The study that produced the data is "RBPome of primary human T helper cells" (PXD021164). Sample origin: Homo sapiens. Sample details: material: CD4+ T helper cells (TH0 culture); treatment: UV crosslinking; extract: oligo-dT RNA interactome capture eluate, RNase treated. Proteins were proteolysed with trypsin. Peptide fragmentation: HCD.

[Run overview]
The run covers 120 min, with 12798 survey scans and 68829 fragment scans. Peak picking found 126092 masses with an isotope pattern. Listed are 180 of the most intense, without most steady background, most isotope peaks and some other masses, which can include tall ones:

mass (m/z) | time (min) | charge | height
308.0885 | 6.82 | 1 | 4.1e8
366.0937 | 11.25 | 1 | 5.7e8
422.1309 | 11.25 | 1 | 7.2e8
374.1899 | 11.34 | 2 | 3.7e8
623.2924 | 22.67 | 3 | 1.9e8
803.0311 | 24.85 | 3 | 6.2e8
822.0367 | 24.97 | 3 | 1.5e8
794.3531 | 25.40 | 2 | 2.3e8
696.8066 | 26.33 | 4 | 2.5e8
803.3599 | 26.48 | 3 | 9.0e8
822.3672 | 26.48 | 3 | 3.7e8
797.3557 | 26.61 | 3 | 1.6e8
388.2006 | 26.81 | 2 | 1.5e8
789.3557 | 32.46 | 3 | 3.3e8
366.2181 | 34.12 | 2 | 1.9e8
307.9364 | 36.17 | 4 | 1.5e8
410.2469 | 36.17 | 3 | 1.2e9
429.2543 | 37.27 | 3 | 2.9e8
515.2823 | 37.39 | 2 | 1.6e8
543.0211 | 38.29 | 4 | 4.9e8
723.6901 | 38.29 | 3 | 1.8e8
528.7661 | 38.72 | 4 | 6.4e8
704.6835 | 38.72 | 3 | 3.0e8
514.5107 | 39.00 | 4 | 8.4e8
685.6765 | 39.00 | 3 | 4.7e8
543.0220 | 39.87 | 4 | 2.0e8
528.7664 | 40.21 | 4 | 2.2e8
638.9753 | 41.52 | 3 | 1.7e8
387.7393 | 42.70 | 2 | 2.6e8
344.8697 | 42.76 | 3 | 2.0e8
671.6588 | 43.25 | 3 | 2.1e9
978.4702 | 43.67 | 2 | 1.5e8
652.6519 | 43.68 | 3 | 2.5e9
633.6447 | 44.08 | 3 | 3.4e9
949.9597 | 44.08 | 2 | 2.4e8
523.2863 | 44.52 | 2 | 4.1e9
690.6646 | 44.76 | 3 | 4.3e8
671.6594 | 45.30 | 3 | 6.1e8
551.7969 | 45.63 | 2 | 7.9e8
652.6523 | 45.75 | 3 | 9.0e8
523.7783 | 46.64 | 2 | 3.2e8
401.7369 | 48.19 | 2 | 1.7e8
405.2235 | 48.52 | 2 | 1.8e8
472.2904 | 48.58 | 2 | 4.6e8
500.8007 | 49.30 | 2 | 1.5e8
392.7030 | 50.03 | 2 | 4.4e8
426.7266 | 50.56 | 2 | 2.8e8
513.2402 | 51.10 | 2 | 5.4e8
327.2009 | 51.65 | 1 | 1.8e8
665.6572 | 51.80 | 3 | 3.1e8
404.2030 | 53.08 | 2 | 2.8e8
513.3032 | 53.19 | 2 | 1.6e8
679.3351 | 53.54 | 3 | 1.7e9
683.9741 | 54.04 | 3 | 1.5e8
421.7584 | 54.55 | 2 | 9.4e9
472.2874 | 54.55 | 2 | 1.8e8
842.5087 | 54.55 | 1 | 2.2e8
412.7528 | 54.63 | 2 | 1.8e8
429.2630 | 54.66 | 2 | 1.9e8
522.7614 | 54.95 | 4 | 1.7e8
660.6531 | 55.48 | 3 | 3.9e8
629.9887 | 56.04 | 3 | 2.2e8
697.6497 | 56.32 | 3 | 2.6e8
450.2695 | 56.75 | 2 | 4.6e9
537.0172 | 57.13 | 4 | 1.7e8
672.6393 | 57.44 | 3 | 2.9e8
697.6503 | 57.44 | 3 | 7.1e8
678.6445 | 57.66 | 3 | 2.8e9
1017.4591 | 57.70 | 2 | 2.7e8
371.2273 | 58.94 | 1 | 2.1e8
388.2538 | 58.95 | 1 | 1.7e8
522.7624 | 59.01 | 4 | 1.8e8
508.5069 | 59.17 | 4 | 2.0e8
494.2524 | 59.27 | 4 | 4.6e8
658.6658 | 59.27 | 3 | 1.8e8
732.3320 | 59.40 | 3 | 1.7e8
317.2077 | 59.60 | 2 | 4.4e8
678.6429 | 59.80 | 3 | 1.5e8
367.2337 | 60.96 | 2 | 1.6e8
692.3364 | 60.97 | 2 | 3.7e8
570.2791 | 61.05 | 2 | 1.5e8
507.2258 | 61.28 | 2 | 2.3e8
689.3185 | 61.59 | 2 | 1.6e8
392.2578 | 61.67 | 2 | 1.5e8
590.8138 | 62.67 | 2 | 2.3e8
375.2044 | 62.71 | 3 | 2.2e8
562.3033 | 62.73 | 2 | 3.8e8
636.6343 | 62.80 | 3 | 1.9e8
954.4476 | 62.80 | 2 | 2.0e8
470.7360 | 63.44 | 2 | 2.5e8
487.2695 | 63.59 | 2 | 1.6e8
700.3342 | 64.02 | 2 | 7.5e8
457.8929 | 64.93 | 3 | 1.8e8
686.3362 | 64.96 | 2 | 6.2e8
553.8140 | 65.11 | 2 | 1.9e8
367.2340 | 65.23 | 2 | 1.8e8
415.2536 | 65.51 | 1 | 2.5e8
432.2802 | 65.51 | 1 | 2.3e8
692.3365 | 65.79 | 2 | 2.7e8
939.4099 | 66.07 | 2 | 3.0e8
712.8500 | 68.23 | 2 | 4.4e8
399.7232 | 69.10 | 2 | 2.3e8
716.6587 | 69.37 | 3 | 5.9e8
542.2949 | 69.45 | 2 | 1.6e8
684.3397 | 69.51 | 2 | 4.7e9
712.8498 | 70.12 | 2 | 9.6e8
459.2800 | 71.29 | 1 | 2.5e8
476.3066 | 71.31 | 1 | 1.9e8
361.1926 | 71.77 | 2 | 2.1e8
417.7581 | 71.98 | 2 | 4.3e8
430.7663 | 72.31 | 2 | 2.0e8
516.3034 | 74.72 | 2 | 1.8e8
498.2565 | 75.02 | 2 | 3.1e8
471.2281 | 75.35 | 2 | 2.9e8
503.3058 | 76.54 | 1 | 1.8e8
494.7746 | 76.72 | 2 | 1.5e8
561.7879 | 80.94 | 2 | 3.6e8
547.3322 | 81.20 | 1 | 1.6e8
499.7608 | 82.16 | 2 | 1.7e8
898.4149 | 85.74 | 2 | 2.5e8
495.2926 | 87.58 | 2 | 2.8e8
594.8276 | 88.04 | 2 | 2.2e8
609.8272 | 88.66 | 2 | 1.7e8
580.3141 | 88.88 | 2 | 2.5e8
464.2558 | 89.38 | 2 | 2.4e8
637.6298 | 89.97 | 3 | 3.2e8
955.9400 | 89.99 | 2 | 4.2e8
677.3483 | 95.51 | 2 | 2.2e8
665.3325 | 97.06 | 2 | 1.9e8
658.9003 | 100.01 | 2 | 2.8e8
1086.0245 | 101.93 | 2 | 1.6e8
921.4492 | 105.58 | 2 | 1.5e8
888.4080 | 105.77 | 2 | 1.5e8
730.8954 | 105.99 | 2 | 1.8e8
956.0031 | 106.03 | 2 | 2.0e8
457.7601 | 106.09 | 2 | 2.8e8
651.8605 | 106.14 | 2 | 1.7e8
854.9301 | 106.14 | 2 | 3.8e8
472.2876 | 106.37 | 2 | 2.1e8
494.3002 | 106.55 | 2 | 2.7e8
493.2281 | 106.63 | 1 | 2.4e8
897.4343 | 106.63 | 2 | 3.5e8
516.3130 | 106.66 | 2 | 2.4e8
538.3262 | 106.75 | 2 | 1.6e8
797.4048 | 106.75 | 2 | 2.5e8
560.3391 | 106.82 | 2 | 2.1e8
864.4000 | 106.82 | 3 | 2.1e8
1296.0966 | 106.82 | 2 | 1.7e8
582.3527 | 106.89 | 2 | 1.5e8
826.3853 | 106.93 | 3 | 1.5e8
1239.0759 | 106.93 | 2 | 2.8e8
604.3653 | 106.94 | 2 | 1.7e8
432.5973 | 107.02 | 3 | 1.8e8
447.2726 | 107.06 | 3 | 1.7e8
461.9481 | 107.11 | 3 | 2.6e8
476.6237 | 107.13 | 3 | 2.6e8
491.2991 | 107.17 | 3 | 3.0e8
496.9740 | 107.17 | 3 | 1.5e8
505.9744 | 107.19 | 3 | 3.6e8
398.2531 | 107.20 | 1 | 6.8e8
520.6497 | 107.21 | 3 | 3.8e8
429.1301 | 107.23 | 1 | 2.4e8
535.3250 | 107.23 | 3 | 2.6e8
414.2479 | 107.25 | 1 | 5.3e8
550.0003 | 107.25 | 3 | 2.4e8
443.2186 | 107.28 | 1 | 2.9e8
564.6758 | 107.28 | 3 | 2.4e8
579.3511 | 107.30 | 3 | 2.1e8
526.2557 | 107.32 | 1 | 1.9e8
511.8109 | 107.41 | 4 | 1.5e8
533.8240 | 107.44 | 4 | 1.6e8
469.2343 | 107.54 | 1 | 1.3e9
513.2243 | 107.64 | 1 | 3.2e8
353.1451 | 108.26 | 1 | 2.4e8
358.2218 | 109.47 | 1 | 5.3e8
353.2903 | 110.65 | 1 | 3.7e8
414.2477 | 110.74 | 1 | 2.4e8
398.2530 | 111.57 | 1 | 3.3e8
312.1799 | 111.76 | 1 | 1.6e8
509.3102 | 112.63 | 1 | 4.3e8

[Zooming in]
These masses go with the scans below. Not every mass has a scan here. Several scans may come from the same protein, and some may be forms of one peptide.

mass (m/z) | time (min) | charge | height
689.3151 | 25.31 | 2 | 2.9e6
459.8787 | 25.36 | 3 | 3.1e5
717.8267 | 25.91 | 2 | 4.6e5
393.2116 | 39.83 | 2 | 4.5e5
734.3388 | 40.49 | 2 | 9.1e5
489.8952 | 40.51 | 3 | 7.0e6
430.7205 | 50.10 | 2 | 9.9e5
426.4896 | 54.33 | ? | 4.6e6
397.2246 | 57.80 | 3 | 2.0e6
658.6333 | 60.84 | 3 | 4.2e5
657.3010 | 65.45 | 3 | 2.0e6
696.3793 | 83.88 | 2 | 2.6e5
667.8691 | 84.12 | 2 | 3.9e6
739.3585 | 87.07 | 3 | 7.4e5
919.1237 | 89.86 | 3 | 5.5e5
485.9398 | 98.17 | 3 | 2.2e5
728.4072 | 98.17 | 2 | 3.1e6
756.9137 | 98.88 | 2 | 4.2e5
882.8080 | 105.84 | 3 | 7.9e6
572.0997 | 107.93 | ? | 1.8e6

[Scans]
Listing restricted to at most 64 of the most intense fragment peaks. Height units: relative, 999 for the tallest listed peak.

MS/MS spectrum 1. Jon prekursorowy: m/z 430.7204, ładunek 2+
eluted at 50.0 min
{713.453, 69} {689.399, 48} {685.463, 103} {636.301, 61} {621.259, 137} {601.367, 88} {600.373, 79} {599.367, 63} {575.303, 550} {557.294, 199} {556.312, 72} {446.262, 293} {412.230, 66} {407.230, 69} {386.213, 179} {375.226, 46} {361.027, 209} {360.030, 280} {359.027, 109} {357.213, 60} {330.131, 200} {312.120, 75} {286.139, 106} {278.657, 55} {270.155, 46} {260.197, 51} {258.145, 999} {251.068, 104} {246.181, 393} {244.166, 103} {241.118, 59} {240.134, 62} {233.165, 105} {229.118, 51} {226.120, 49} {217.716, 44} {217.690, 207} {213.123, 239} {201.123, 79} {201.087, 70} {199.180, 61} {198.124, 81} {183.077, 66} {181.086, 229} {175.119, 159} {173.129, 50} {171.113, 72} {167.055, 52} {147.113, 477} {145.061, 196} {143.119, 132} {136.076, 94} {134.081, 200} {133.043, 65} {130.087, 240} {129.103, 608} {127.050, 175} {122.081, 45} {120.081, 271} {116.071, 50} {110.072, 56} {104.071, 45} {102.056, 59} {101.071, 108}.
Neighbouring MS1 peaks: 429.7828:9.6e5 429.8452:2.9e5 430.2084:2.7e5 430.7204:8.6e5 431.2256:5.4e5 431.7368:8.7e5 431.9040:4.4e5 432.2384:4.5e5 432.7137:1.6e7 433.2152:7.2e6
Candidates:
- (+57.02)-DLEAEVK 50%
- D(+57.02)LEAEVK 20%
The fragments leave the site open.
Source protein: R3H domain-containing protein 1 (R3HDM1, Q15032), if the peptide is right
Annotated peaks (best match): a2 258.145; y1-18 129.103; y5 575.303; y1 147.113; y2 246.181; y4 446.262; y1-17 130.087; internal EAE 330.131; y5-18 557.294; a1 145.061; b2 286.139; internal EAE-18 312.120; y3-18 357.213; immonium E 102.056; y3 375.226

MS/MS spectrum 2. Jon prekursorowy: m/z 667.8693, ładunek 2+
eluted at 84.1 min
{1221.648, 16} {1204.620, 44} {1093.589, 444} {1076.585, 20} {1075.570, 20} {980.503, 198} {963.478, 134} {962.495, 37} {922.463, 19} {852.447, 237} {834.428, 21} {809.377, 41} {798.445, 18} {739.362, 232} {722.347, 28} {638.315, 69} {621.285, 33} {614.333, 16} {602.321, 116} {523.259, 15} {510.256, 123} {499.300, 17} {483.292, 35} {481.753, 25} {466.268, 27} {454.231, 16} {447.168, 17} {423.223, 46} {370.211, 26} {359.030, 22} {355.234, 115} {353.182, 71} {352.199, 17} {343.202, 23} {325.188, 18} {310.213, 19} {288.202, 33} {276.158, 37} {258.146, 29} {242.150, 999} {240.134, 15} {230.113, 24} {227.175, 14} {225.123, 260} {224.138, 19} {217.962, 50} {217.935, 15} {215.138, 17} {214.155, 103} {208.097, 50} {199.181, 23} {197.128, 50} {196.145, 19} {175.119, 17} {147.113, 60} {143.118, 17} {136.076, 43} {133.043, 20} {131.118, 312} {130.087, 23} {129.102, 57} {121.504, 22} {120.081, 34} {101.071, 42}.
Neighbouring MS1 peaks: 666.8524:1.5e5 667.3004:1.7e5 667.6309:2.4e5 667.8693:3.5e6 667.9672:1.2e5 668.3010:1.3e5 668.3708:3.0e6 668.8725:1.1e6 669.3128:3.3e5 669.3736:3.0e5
Candidates:
- IQIQLTQSFEK 99%
Source protein: R3H domain-containing protein 1 (R3HDM1, Q15032)
Annotated peaks: b2 242.150; y9 1093.589; b2-17 225.123; y7 852.447; y6 739.362; y8 980.503; y8-17 963.478; y4 510.256; y10-18(2+) 602.321; b3 355.234; a2 214.155; y5 638.315; y1 147.113; y1-18 129.102; internal LT-18 197.128; y3 423.223; y10-17 1204.620; immonium Q 101.071; y8-18 962.495; y2 276.158; b4 483.292; immonium F 120.081; y5-17 621.285; y2-18 258.146; b4-17 466.268; internal QIQ 370.211; y8-18(2+) 481.753; internal TQ 230.113; y1-17 130.087; y7-18 834.428; y9-18 1075.570; b2-18 224.138; internal LT 215.138; y10 1221.648

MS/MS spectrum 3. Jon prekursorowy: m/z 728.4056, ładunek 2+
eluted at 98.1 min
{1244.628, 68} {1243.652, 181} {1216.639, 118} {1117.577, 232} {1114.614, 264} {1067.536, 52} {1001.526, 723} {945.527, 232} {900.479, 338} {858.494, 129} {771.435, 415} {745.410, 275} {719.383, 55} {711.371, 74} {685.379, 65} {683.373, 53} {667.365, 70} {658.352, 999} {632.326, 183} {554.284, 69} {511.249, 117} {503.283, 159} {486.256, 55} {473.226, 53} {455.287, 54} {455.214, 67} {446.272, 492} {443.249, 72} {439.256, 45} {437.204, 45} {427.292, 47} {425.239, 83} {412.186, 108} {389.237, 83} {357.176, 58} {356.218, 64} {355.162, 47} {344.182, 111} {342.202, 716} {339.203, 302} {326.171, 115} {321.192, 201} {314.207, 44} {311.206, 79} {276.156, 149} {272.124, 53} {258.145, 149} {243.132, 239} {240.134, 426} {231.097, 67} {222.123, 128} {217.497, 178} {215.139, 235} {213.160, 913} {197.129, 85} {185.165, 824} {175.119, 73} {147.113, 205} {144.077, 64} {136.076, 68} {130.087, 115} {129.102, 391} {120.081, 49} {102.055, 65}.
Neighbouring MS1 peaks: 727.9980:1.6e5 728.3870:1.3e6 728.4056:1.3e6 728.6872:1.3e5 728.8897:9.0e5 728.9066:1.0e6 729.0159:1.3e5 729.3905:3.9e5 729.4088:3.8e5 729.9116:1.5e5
Candidates:
- VLEITELPDGITR 99%
Source protein: R3H domain-containing protein 1 (R3HDM1, Q15032)
Annotated peaks: y6 658.352; b2 213.160; a2 185.165; y9 1001.526; b3 342.202; y4 446.272; y7 771.435; y8 900.479; y10 1114.614; internal LE 243.132; internal IT 215.139; y11 1243.652; internal LPD 326.171; internal EIT 344.182; internal IT-18 197.129; y1 175.119; b6-18 667.365; internal TE 231.097; internal ELPD 455.214; b6 685.379; immonium E 102.055; internal LEI 356.218; b4 455.287; internal EITE 473.226; a4 427.292; a3 314.207

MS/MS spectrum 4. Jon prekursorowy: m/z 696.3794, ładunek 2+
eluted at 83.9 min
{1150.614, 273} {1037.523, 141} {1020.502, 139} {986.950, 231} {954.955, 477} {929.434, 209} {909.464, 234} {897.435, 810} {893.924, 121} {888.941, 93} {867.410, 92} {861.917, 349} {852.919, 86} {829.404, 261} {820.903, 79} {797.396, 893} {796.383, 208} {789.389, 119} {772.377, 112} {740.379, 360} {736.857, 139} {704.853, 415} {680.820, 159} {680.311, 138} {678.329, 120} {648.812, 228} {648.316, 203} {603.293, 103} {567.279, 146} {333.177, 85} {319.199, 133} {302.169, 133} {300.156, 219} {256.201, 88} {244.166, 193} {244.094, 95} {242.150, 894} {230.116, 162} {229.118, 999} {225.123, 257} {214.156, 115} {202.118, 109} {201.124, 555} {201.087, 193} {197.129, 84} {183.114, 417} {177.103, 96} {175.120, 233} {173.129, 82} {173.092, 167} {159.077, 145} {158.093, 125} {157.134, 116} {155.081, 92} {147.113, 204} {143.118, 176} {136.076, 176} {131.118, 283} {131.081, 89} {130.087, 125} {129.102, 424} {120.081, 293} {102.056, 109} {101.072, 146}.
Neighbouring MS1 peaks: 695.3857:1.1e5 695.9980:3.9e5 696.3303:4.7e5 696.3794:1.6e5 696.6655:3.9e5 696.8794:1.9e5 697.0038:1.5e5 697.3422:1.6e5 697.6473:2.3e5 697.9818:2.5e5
Against scan 2, this peptide measures about 57.02 Da heavier. Shared peaks include that scan's b2 and y1. Shifted by that mass: scan 2's y2 to 333.177, y4 to 567.279, y6 to 796.383, y7 to 909.464, y8 to 1037.523.
Candidates:
- IQIQLTQSFE(+57.02)K 90%
Source protein: R3H domain-containing protein 1 (R3HDM1, Q15032)
Annotated peaks: b2 242.150; y1-18 129.102; immonium F 120.081; y9 1150.614; b2-17 225.123; y7 909.464; y6 796.383; y1 147.113; immonium Q 101.072; y4 567.279; y8 1037.523; y8-17 1020.502; y1-17 130.087; a2 214.156; y2 333.177

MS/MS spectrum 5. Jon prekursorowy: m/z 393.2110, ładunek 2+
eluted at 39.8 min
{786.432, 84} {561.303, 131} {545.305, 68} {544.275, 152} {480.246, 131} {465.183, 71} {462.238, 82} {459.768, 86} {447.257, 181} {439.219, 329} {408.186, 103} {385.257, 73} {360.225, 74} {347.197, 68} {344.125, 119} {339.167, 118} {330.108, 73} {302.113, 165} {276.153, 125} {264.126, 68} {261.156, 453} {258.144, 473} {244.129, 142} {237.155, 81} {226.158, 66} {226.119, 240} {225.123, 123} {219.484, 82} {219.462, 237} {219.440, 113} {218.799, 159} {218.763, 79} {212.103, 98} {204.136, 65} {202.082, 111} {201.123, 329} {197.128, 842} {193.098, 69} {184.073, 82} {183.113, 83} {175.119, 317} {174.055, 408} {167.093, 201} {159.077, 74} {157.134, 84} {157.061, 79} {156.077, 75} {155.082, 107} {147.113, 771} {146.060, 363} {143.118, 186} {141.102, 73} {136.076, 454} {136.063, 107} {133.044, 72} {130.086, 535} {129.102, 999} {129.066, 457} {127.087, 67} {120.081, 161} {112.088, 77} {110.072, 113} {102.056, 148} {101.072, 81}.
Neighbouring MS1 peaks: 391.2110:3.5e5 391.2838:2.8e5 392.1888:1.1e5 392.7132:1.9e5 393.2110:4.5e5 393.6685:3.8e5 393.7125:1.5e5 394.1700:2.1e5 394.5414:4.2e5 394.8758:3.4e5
Candidates:
- (-17.03)-QINSVNK 98%
Source protein: R3H domain-containing protein 1 (R3HDM1, Q15032)
Annotated peaks: y1-18 129.102; a2 197.128; y1 147.113; y1-17 130.086; y2 261.156; y4 447.257; y5-17 544.275; y2-17 244.129; y5 561.303; b2 225.123; b3 339.167; b4-18 408.186; immonium Q 101.072; y3 360.225

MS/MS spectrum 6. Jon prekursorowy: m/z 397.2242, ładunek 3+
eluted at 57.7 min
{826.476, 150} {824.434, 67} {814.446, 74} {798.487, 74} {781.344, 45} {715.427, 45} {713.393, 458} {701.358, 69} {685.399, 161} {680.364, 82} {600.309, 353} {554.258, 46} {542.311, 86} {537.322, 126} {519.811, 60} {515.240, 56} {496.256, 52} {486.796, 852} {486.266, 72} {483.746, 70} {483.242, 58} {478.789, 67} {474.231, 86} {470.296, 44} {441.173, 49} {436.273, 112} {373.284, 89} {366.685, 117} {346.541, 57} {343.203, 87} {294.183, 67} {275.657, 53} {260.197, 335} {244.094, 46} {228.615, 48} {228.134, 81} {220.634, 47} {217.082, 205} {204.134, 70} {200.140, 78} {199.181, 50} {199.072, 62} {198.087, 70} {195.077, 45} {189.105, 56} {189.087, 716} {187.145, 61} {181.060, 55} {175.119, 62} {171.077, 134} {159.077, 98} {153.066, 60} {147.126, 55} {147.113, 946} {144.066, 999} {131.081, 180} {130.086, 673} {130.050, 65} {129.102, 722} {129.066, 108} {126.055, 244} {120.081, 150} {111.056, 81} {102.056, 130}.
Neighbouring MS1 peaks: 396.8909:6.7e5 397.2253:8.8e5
Candidates:
- DTTRVENLIK via the M+1 peak 99%
Source protein: R3H domain-containing protein 1 (R3HDM1, Q15032)
Annotated peaks: y1 147.113; y8(2+) 486.796; y1-18 129.102; a2 189.087; y1-17 130.086; y2 260.197; b2 217.082; immonium E 102.056; y9(2+) 537.322; y7(2+) 436.273; y3 373.284; b4 474.231; internal NL 228.134; internal NL-28 200.140; internal TRVE 486.266; b2-18 199.072; y3(2+) 187.145; b4-18(2+) 228.615; internal EN 244.094; y6 715.427; y4-17 470.296

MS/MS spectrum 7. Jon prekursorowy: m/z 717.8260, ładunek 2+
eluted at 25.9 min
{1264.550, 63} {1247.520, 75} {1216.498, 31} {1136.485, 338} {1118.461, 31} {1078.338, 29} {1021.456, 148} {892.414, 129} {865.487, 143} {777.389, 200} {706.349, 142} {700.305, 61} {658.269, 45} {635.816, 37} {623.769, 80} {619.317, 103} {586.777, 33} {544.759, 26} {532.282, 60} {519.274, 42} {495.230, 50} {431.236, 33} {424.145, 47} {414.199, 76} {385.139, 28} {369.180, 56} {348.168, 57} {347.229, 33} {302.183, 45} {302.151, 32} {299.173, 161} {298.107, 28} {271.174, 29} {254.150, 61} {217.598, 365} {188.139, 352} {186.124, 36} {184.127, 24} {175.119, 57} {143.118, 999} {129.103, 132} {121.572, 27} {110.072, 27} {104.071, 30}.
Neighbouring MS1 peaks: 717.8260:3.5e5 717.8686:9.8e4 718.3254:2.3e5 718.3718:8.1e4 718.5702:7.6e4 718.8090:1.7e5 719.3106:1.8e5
Candidates:
- (+57.02)-LQDEDASSTQQR 90%
Source protein: R3H domain-containing protein 1 (R3HDM1, Q15032)
Annotated peaks: a1 143.118; y10 1136.485; y7 777.389; b2 299.173; y9 1021.456; y6 706.349; y8 892.414; y5 619.317; y11-18(2+) 623.769; b3 414.199; y11-17 1247.520; y11 1264.550; y4 532.282; y1 175.119; b5 658.269; y3 431.236; a2 271.174

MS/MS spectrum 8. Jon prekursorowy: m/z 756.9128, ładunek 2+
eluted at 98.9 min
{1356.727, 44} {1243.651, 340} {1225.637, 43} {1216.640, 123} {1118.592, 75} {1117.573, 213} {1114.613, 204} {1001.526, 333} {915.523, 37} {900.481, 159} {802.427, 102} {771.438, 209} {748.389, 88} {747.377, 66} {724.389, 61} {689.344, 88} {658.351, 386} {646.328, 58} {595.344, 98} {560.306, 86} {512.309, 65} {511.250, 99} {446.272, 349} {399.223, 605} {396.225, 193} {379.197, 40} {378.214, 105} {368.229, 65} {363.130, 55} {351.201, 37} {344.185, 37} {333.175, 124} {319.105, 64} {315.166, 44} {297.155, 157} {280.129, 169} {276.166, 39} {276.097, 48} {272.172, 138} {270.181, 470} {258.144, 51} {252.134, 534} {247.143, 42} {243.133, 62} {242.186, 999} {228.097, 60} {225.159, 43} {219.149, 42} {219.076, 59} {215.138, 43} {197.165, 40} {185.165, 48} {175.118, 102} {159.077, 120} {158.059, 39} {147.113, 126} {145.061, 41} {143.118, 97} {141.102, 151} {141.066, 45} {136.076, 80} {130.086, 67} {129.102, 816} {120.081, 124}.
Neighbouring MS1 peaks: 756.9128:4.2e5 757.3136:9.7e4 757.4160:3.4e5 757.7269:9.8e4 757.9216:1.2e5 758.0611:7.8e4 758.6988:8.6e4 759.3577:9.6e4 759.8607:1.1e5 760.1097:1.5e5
Compared with scan 3, the neutral mass is about 57.01 Da heavier. Shared peaks include that scan's y1, y4, y6, y7, y8, y9, y10 and y11. Shifted by that mass: that scan's b2 to 270.181, b3 to 399.223, b4 to 512.309.
Candidates:
- (+57.02)-VLEITELPDGITR 80%
Source protein: R3H domain-containing protein 1 (R3HDM1, Q15032), if the peptide is right
Annotated peaks: a2 242.186; a1 129.102; b3 399.223; b2 270.181; y6 658.351; y4 446.272; y11 1243.651; y9 1001.526; y7 771.438; y10 1114.613; y8 900.481; y1 175.118; b5-18 595.344; b4 512.309; internal LE 243.133; b6-18 724.389; y12 1356.727; internal IT 215.138; y11-18 1225.637; y2 276.166

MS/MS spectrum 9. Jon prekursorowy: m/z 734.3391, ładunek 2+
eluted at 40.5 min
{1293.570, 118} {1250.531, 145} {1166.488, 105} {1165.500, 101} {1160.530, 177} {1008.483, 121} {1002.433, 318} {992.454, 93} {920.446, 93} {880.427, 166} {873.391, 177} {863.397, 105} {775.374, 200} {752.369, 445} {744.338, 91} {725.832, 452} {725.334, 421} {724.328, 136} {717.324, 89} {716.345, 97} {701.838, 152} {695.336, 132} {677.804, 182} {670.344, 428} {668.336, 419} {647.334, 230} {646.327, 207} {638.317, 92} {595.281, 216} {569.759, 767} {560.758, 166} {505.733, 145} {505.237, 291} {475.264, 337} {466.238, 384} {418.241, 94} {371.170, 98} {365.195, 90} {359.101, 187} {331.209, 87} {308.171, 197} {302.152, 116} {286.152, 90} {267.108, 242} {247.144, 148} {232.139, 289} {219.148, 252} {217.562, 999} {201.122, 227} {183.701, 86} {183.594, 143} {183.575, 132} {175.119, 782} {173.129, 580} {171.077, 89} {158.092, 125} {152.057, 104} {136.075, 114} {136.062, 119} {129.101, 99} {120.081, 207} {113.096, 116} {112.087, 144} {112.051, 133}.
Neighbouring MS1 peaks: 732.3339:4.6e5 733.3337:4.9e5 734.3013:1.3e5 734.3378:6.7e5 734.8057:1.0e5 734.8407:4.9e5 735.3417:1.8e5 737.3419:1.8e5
Candidates:
- SIEEREEEYQR 95%
Source protein: R3H domain-containing protein 1 (R3HDM1, Q15032) (or a close relative)
Annotated peaks: y1 175.119; y8(2+) 569.759; a2 173.129; prec-17(2+) 725.832; prec-18(2+) 725.334; y3 466.238; b8 1002.433; y7(2+) 505.237; b2 201.122; y4 595.281; b7 873.391; y8-18(2+) 560.758; y9-17 1250.531; immonium R-17 112.087; y5 724.328; y1-17 158.092; b10 1293.570; immonium Y 136.075; b9 1165.500; y7-17 992.454; b6 744.338; y2-17 286.152

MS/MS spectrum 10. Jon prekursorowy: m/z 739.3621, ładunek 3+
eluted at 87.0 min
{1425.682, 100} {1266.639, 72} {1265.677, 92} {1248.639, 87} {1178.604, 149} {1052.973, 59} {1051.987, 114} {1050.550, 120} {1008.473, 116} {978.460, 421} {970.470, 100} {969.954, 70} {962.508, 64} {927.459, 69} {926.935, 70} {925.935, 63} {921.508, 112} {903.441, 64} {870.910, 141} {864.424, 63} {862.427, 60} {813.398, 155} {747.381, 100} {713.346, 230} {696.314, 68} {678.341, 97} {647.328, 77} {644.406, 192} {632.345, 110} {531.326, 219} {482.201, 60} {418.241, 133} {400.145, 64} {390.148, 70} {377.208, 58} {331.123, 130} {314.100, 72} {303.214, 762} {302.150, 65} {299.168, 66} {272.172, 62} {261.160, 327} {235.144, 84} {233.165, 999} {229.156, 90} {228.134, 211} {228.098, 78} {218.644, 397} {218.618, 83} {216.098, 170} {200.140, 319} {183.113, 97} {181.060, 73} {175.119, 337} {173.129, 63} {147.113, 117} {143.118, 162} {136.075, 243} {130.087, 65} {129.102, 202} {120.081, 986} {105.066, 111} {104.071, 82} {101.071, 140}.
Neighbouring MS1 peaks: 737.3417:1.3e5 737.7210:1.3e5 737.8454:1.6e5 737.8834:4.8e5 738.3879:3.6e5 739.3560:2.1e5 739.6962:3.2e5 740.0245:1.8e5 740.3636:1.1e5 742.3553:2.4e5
Candidates:
- IFSQDSLC(+57.02)SQENYIIDKR 99%
Source protein: R3H domain-containing protein 1 (R3HDM1, Q15032)
Annotated peaks: a2 233.165; immonium F 120.081; y2 303.214; y16(2+) 978.460; y1 175.119; b2 261.160; immonium Y 136.075; y11(2+) 713.346; y4 531.326; y5 644.406; internal SQ 216.098; y13(2+) 813.398; y9 1178.604; y14(2+) 870.910; immonium Q 101.071; y3 418.241; internal SQD 331.123; y8 1050.550; y17(2+) 1051.987; y7 921.508; y11 1425.682; y10-17 1248.639; y16-17(2+) 969.954; y15-18(2+) 925.935

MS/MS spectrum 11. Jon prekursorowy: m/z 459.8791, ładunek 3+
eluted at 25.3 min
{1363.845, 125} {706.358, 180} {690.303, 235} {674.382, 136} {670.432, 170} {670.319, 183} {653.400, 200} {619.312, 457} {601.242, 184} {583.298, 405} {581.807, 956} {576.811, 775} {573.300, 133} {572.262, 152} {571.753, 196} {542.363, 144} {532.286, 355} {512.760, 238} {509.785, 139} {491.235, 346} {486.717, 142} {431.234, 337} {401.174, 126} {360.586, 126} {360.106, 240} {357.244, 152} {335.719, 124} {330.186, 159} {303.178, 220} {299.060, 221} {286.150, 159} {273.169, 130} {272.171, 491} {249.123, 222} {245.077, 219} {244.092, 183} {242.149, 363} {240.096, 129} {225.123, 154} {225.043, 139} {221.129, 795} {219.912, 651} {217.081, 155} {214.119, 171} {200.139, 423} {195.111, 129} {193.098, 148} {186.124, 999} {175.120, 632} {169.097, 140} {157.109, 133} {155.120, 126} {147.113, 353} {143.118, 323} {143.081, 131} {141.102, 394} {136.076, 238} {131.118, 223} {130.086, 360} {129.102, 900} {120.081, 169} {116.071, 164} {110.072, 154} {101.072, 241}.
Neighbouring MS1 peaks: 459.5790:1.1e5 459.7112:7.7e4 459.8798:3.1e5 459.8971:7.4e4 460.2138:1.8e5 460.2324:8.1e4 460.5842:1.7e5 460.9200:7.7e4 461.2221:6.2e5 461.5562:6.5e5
Compared with scan 7, this peptide measures about 57.02 Da lighter. Shared peaks include that scan's y1, y3, y4, y5 and y6. Shifted by that mass: that scan's b2 to 242.149, b5 to 601.242.
Candidates:
- LQDEDASSTQQR 99%
Source protein: R3H domain-containing protein 1 (R3HDM1, Q15032)
Annotated peaks: y1 175.120; y5 619.312; b2 242.149; y4 532.286; y3 431.234; immonium Q 101.072; y2 303.178; b5 601.242; y6 706.358; y2-17 286.150; b2-17 225.123; y1-18 157.109

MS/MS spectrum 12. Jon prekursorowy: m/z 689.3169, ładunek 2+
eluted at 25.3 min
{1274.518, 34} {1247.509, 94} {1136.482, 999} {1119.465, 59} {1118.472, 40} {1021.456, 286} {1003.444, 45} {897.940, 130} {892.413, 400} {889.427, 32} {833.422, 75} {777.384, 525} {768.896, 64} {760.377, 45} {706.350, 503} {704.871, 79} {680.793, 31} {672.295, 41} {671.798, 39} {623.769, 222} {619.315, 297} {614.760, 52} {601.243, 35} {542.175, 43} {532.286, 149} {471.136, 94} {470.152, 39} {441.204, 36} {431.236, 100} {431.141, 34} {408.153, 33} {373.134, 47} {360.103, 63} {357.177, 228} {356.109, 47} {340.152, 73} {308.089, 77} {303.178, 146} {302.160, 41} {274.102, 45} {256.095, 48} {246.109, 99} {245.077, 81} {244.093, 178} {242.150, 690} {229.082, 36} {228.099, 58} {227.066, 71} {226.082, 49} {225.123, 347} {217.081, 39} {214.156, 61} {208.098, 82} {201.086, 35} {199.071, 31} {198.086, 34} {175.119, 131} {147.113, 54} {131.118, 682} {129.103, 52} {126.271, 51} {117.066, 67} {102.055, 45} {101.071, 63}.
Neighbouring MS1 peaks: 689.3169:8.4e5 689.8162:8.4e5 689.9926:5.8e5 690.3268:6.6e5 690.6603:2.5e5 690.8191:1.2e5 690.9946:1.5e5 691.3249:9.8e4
The same neutral mass as scan 11, in a different charge state and at about the same time. The peaks in common include that scan's b2, b5, y1, y2, y3, y4, y5 and y6.
Candidates:
- LQDEDASSTQQR 99%
Source protein: R3H domain-containing protein 1 (R3HDM1, Q15032)
Annotated peaks: y10 1136.482; b2 242.150; y7 777.384; y6 706.350; y8 892.413; b2-17 225.123; y5 619.315; y9 1021.456; b3 357.177; y11-18(2+) 623.769; internal QD 244.093; y4 532.286; y2 303.178; y1 175.119; y3 431.236; internal ASS 246.109; y11-17 1247.509; internal DE 245.077; b3-17 340.152; internal DE-18 227.066; immonium Q 101.071; internal DED 360.103; a2 214.156; y10-17 1119.465; internal ASS-18 228.099; internal DAS-18 256.095; internal QDE 373.134; immonium E 102.055; y9-18 1003.444; internal DAS 274.102; y10-18 1118.472; internal DE-28 217.081; b5 601.243; internal DEDA 431.141

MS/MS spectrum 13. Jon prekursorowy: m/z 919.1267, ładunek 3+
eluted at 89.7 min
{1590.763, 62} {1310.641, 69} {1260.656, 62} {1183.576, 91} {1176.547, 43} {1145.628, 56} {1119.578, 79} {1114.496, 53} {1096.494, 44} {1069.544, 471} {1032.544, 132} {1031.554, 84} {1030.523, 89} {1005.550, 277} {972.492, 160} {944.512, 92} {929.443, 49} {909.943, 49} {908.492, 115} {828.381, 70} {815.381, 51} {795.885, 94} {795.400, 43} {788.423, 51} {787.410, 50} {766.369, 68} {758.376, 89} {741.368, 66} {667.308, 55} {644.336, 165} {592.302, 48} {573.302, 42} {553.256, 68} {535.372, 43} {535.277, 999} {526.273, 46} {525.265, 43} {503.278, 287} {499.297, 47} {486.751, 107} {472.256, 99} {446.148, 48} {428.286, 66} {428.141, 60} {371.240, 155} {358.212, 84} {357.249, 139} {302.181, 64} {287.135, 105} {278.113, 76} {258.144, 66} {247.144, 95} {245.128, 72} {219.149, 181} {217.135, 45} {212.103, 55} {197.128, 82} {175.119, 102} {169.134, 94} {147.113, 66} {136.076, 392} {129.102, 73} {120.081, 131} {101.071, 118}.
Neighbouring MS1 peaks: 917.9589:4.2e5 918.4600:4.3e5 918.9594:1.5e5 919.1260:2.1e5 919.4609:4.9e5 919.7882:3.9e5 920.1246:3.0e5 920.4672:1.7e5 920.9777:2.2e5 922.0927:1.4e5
Candidates:
- TGQPFINPDGSPVVYNPPM(+15.99)TQQPVR 90%
Source protein: R3H domain-containing protein 1 (R3HDM1, Q15032)
Annotated peaks: y9(2+) 535.277; y9 1069.544; immonium Y 136.076; y9-64(2+) 503.278; y9-64 1005.550; b6 644.336; y8 972.492; y3 371.240; immonium F 120.081; immonium Q 101.071; y8-64 908.492; y8(2+) 486.751; b3 287.135; y1 175.119; internal PFIN 472.256; internal PV-28 169.134; y10 1183.576; b7 758.376; internal PFI 358.212; internal PV 197.128; internal YN 278.113; internal PF 245.128; b13 1310.641; b7-17 741.368; internal NP 212.103; b11 1114.496; y10(2+) 592.302; y4 499.297; y9-18(2+) 526.273; internal PF-28 217.135; b11-18 1096.494; internal PVVYN 573.302

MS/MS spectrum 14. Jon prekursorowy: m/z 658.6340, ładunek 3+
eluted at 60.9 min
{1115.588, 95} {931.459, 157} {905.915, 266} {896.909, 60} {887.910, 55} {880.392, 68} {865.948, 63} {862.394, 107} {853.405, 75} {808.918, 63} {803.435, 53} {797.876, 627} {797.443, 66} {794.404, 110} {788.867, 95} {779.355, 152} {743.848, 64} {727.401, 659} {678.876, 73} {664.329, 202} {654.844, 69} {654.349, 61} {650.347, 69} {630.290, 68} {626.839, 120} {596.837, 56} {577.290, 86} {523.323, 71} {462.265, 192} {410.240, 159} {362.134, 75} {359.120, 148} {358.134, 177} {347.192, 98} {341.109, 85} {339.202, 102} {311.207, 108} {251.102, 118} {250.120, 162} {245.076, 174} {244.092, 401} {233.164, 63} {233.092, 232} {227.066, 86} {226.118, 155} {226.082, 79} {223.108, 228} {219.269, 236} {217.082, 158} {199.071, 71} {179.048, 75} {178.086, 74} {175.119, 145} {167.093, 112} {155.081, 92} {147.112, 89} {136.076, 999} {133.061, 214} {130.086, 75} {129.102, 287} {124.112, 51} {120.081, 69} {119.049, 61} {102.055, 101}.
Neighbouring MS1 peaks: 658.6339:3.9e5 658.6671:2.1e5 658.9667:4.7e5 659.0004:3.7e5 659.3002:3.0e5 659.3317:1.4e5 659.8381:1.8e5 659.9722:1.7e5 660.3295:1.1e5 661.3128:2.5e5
Candidates:
- YSEPRPW(+3.99)SSTDSDSSLR 80%
Source protein: R3H domain-containing protein 1 (R3HDM1, Q15032), if the peptide is right
Annotated peaks: immonium Y 136.076; y14(2+) 797.876; y16(2+) 905.915; b2-18 233.092; a2 223.108; y6 664.329; y4 462.265; y7 779.355; y1 175.119; b2 251.102; y15(2+) 862.394; immonium E 102.055; y14-18(2+) 788.867; y5 577.290; y15-18(2+) 853.405; b3-18 362.134; y8 880.392; y16-18(2+) 896.909

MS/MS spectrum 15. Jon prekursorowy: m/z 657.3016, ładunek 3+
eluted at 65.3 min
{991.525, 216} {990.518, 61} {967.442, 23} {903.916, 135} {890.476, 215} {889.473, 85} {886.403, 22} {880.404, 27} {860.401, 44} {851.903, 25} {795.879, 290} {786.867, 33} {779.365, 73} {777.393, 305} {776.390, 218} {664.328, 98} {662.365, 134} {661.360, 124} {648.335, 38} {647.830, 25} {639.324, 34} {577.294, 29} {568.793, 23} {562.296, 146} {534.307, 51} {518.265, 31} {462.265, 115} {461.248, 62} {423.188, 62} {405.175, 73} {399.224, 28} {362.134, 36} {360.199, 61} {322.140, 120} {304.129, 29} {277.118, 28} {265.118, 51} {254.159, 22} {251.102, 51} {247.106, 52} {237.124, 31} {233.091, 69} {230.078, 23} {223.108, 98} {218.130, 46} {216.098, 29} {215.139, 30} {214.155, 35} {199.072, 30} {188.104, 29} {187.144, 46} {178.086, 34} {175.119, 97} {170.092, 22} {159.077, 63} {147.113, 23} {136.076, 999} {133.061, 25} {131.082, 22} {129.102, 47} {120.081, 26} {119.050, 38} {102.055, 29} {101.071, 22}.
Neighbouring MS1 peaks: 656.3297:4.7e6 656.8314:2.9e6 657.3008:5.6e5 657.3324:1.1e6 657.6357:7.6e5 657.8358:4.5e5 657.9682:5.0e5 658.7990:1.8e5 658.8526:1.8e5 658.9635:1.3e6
Candidates:
- YSEPRPWSSTDSDSSLR 99%
Source protein: R3H domain-containing protein 1 (R3HDM1, Q15032)
Annotated peaks: immonium Y 136.076; y14(2+) 795.879; y16(2+) 903.916; y4 462.265; y6 664.328; a2 223.108; y1 175.119; b2-18 233.091; b2 251.102; y15(2+) 860.401; b3-18 362.134; y14-18(2+) 786.867; immonium E 102.055; y5 577.294; y8 880.404; y9 967.442; internal PR 254.159

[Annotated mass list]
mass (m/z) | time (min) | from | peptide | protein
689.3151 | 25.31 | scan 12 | LQDEDASSTQQR | R3HDM1
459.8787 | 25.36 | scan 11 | LQDEDASSTQQR | R3HDM1
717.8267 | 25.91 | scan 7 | (+57.02)-LQDEDASSTQQR | R3HDM1
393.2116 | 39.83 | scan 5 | (-17.03)-QINSVNK | R3HDM1
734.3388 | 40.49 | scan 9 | SIEEREEEYQR | R3HDM1 (or a close relative)
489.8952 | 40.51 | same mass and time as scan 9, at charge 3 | SIEEREEEYQR | R3HDM1 (or a close relative)
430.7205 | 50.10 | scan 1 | (+57.02)-DLEAEVK (uncertain) | R3HDM1, if the peptide is right
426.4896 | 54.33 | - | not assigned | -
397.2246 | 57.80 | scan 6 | DTTRVENLIK via the M+1 peak | R3HDM1
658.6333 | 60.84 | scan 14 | YSEPRPW(+3.99)SSTDSDSSLR (uncertain) | R3HDM1, if the peptide is right
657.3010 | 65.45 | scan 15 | YSEPRPWSSTDSDSSLR | R3HDM1
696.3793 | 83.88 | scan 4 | IQIQLTQSFE(+57.02)K | R3HDM1
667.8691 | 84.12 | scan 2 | IQIQLTQSFEK | R3HDM1
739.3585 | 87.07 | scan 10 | IFSQDSLC(+57.02)SQENYIIDKR | R3HDM1
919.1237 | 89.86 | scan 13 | TGQPFINPDGSPVVYNPPM(+15.99)TQQPVR | R3HDM1
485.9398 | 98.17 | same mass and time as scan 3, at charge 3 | VLEITELPDGITR | R3HDM1
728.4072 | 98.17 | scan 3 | VLEITELPDGITR | R3HDM1
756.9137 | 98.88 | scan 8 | (+57.02)-VLEITELPDGITR (uncertain) | R3HDM1, if the peptide is right
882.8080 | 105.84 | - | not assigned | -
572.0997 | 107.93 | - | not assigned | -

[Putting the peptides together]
- Scans 2, 3, 4, 5, 6, 7, 9, 10, 11, 12, 13 and 15: 9 peptides of R3H domain-containing protein 1 (R3HDM1, Q15032). These scans cover residues 25-34, 104-114, 282-292, 297-326, 354-370, 491-515, 986-998 and 1072-1078 of its 1099 residues. 1 of the peptides could also come from a close relative. Scans 1, 8 and 14 may belong here too.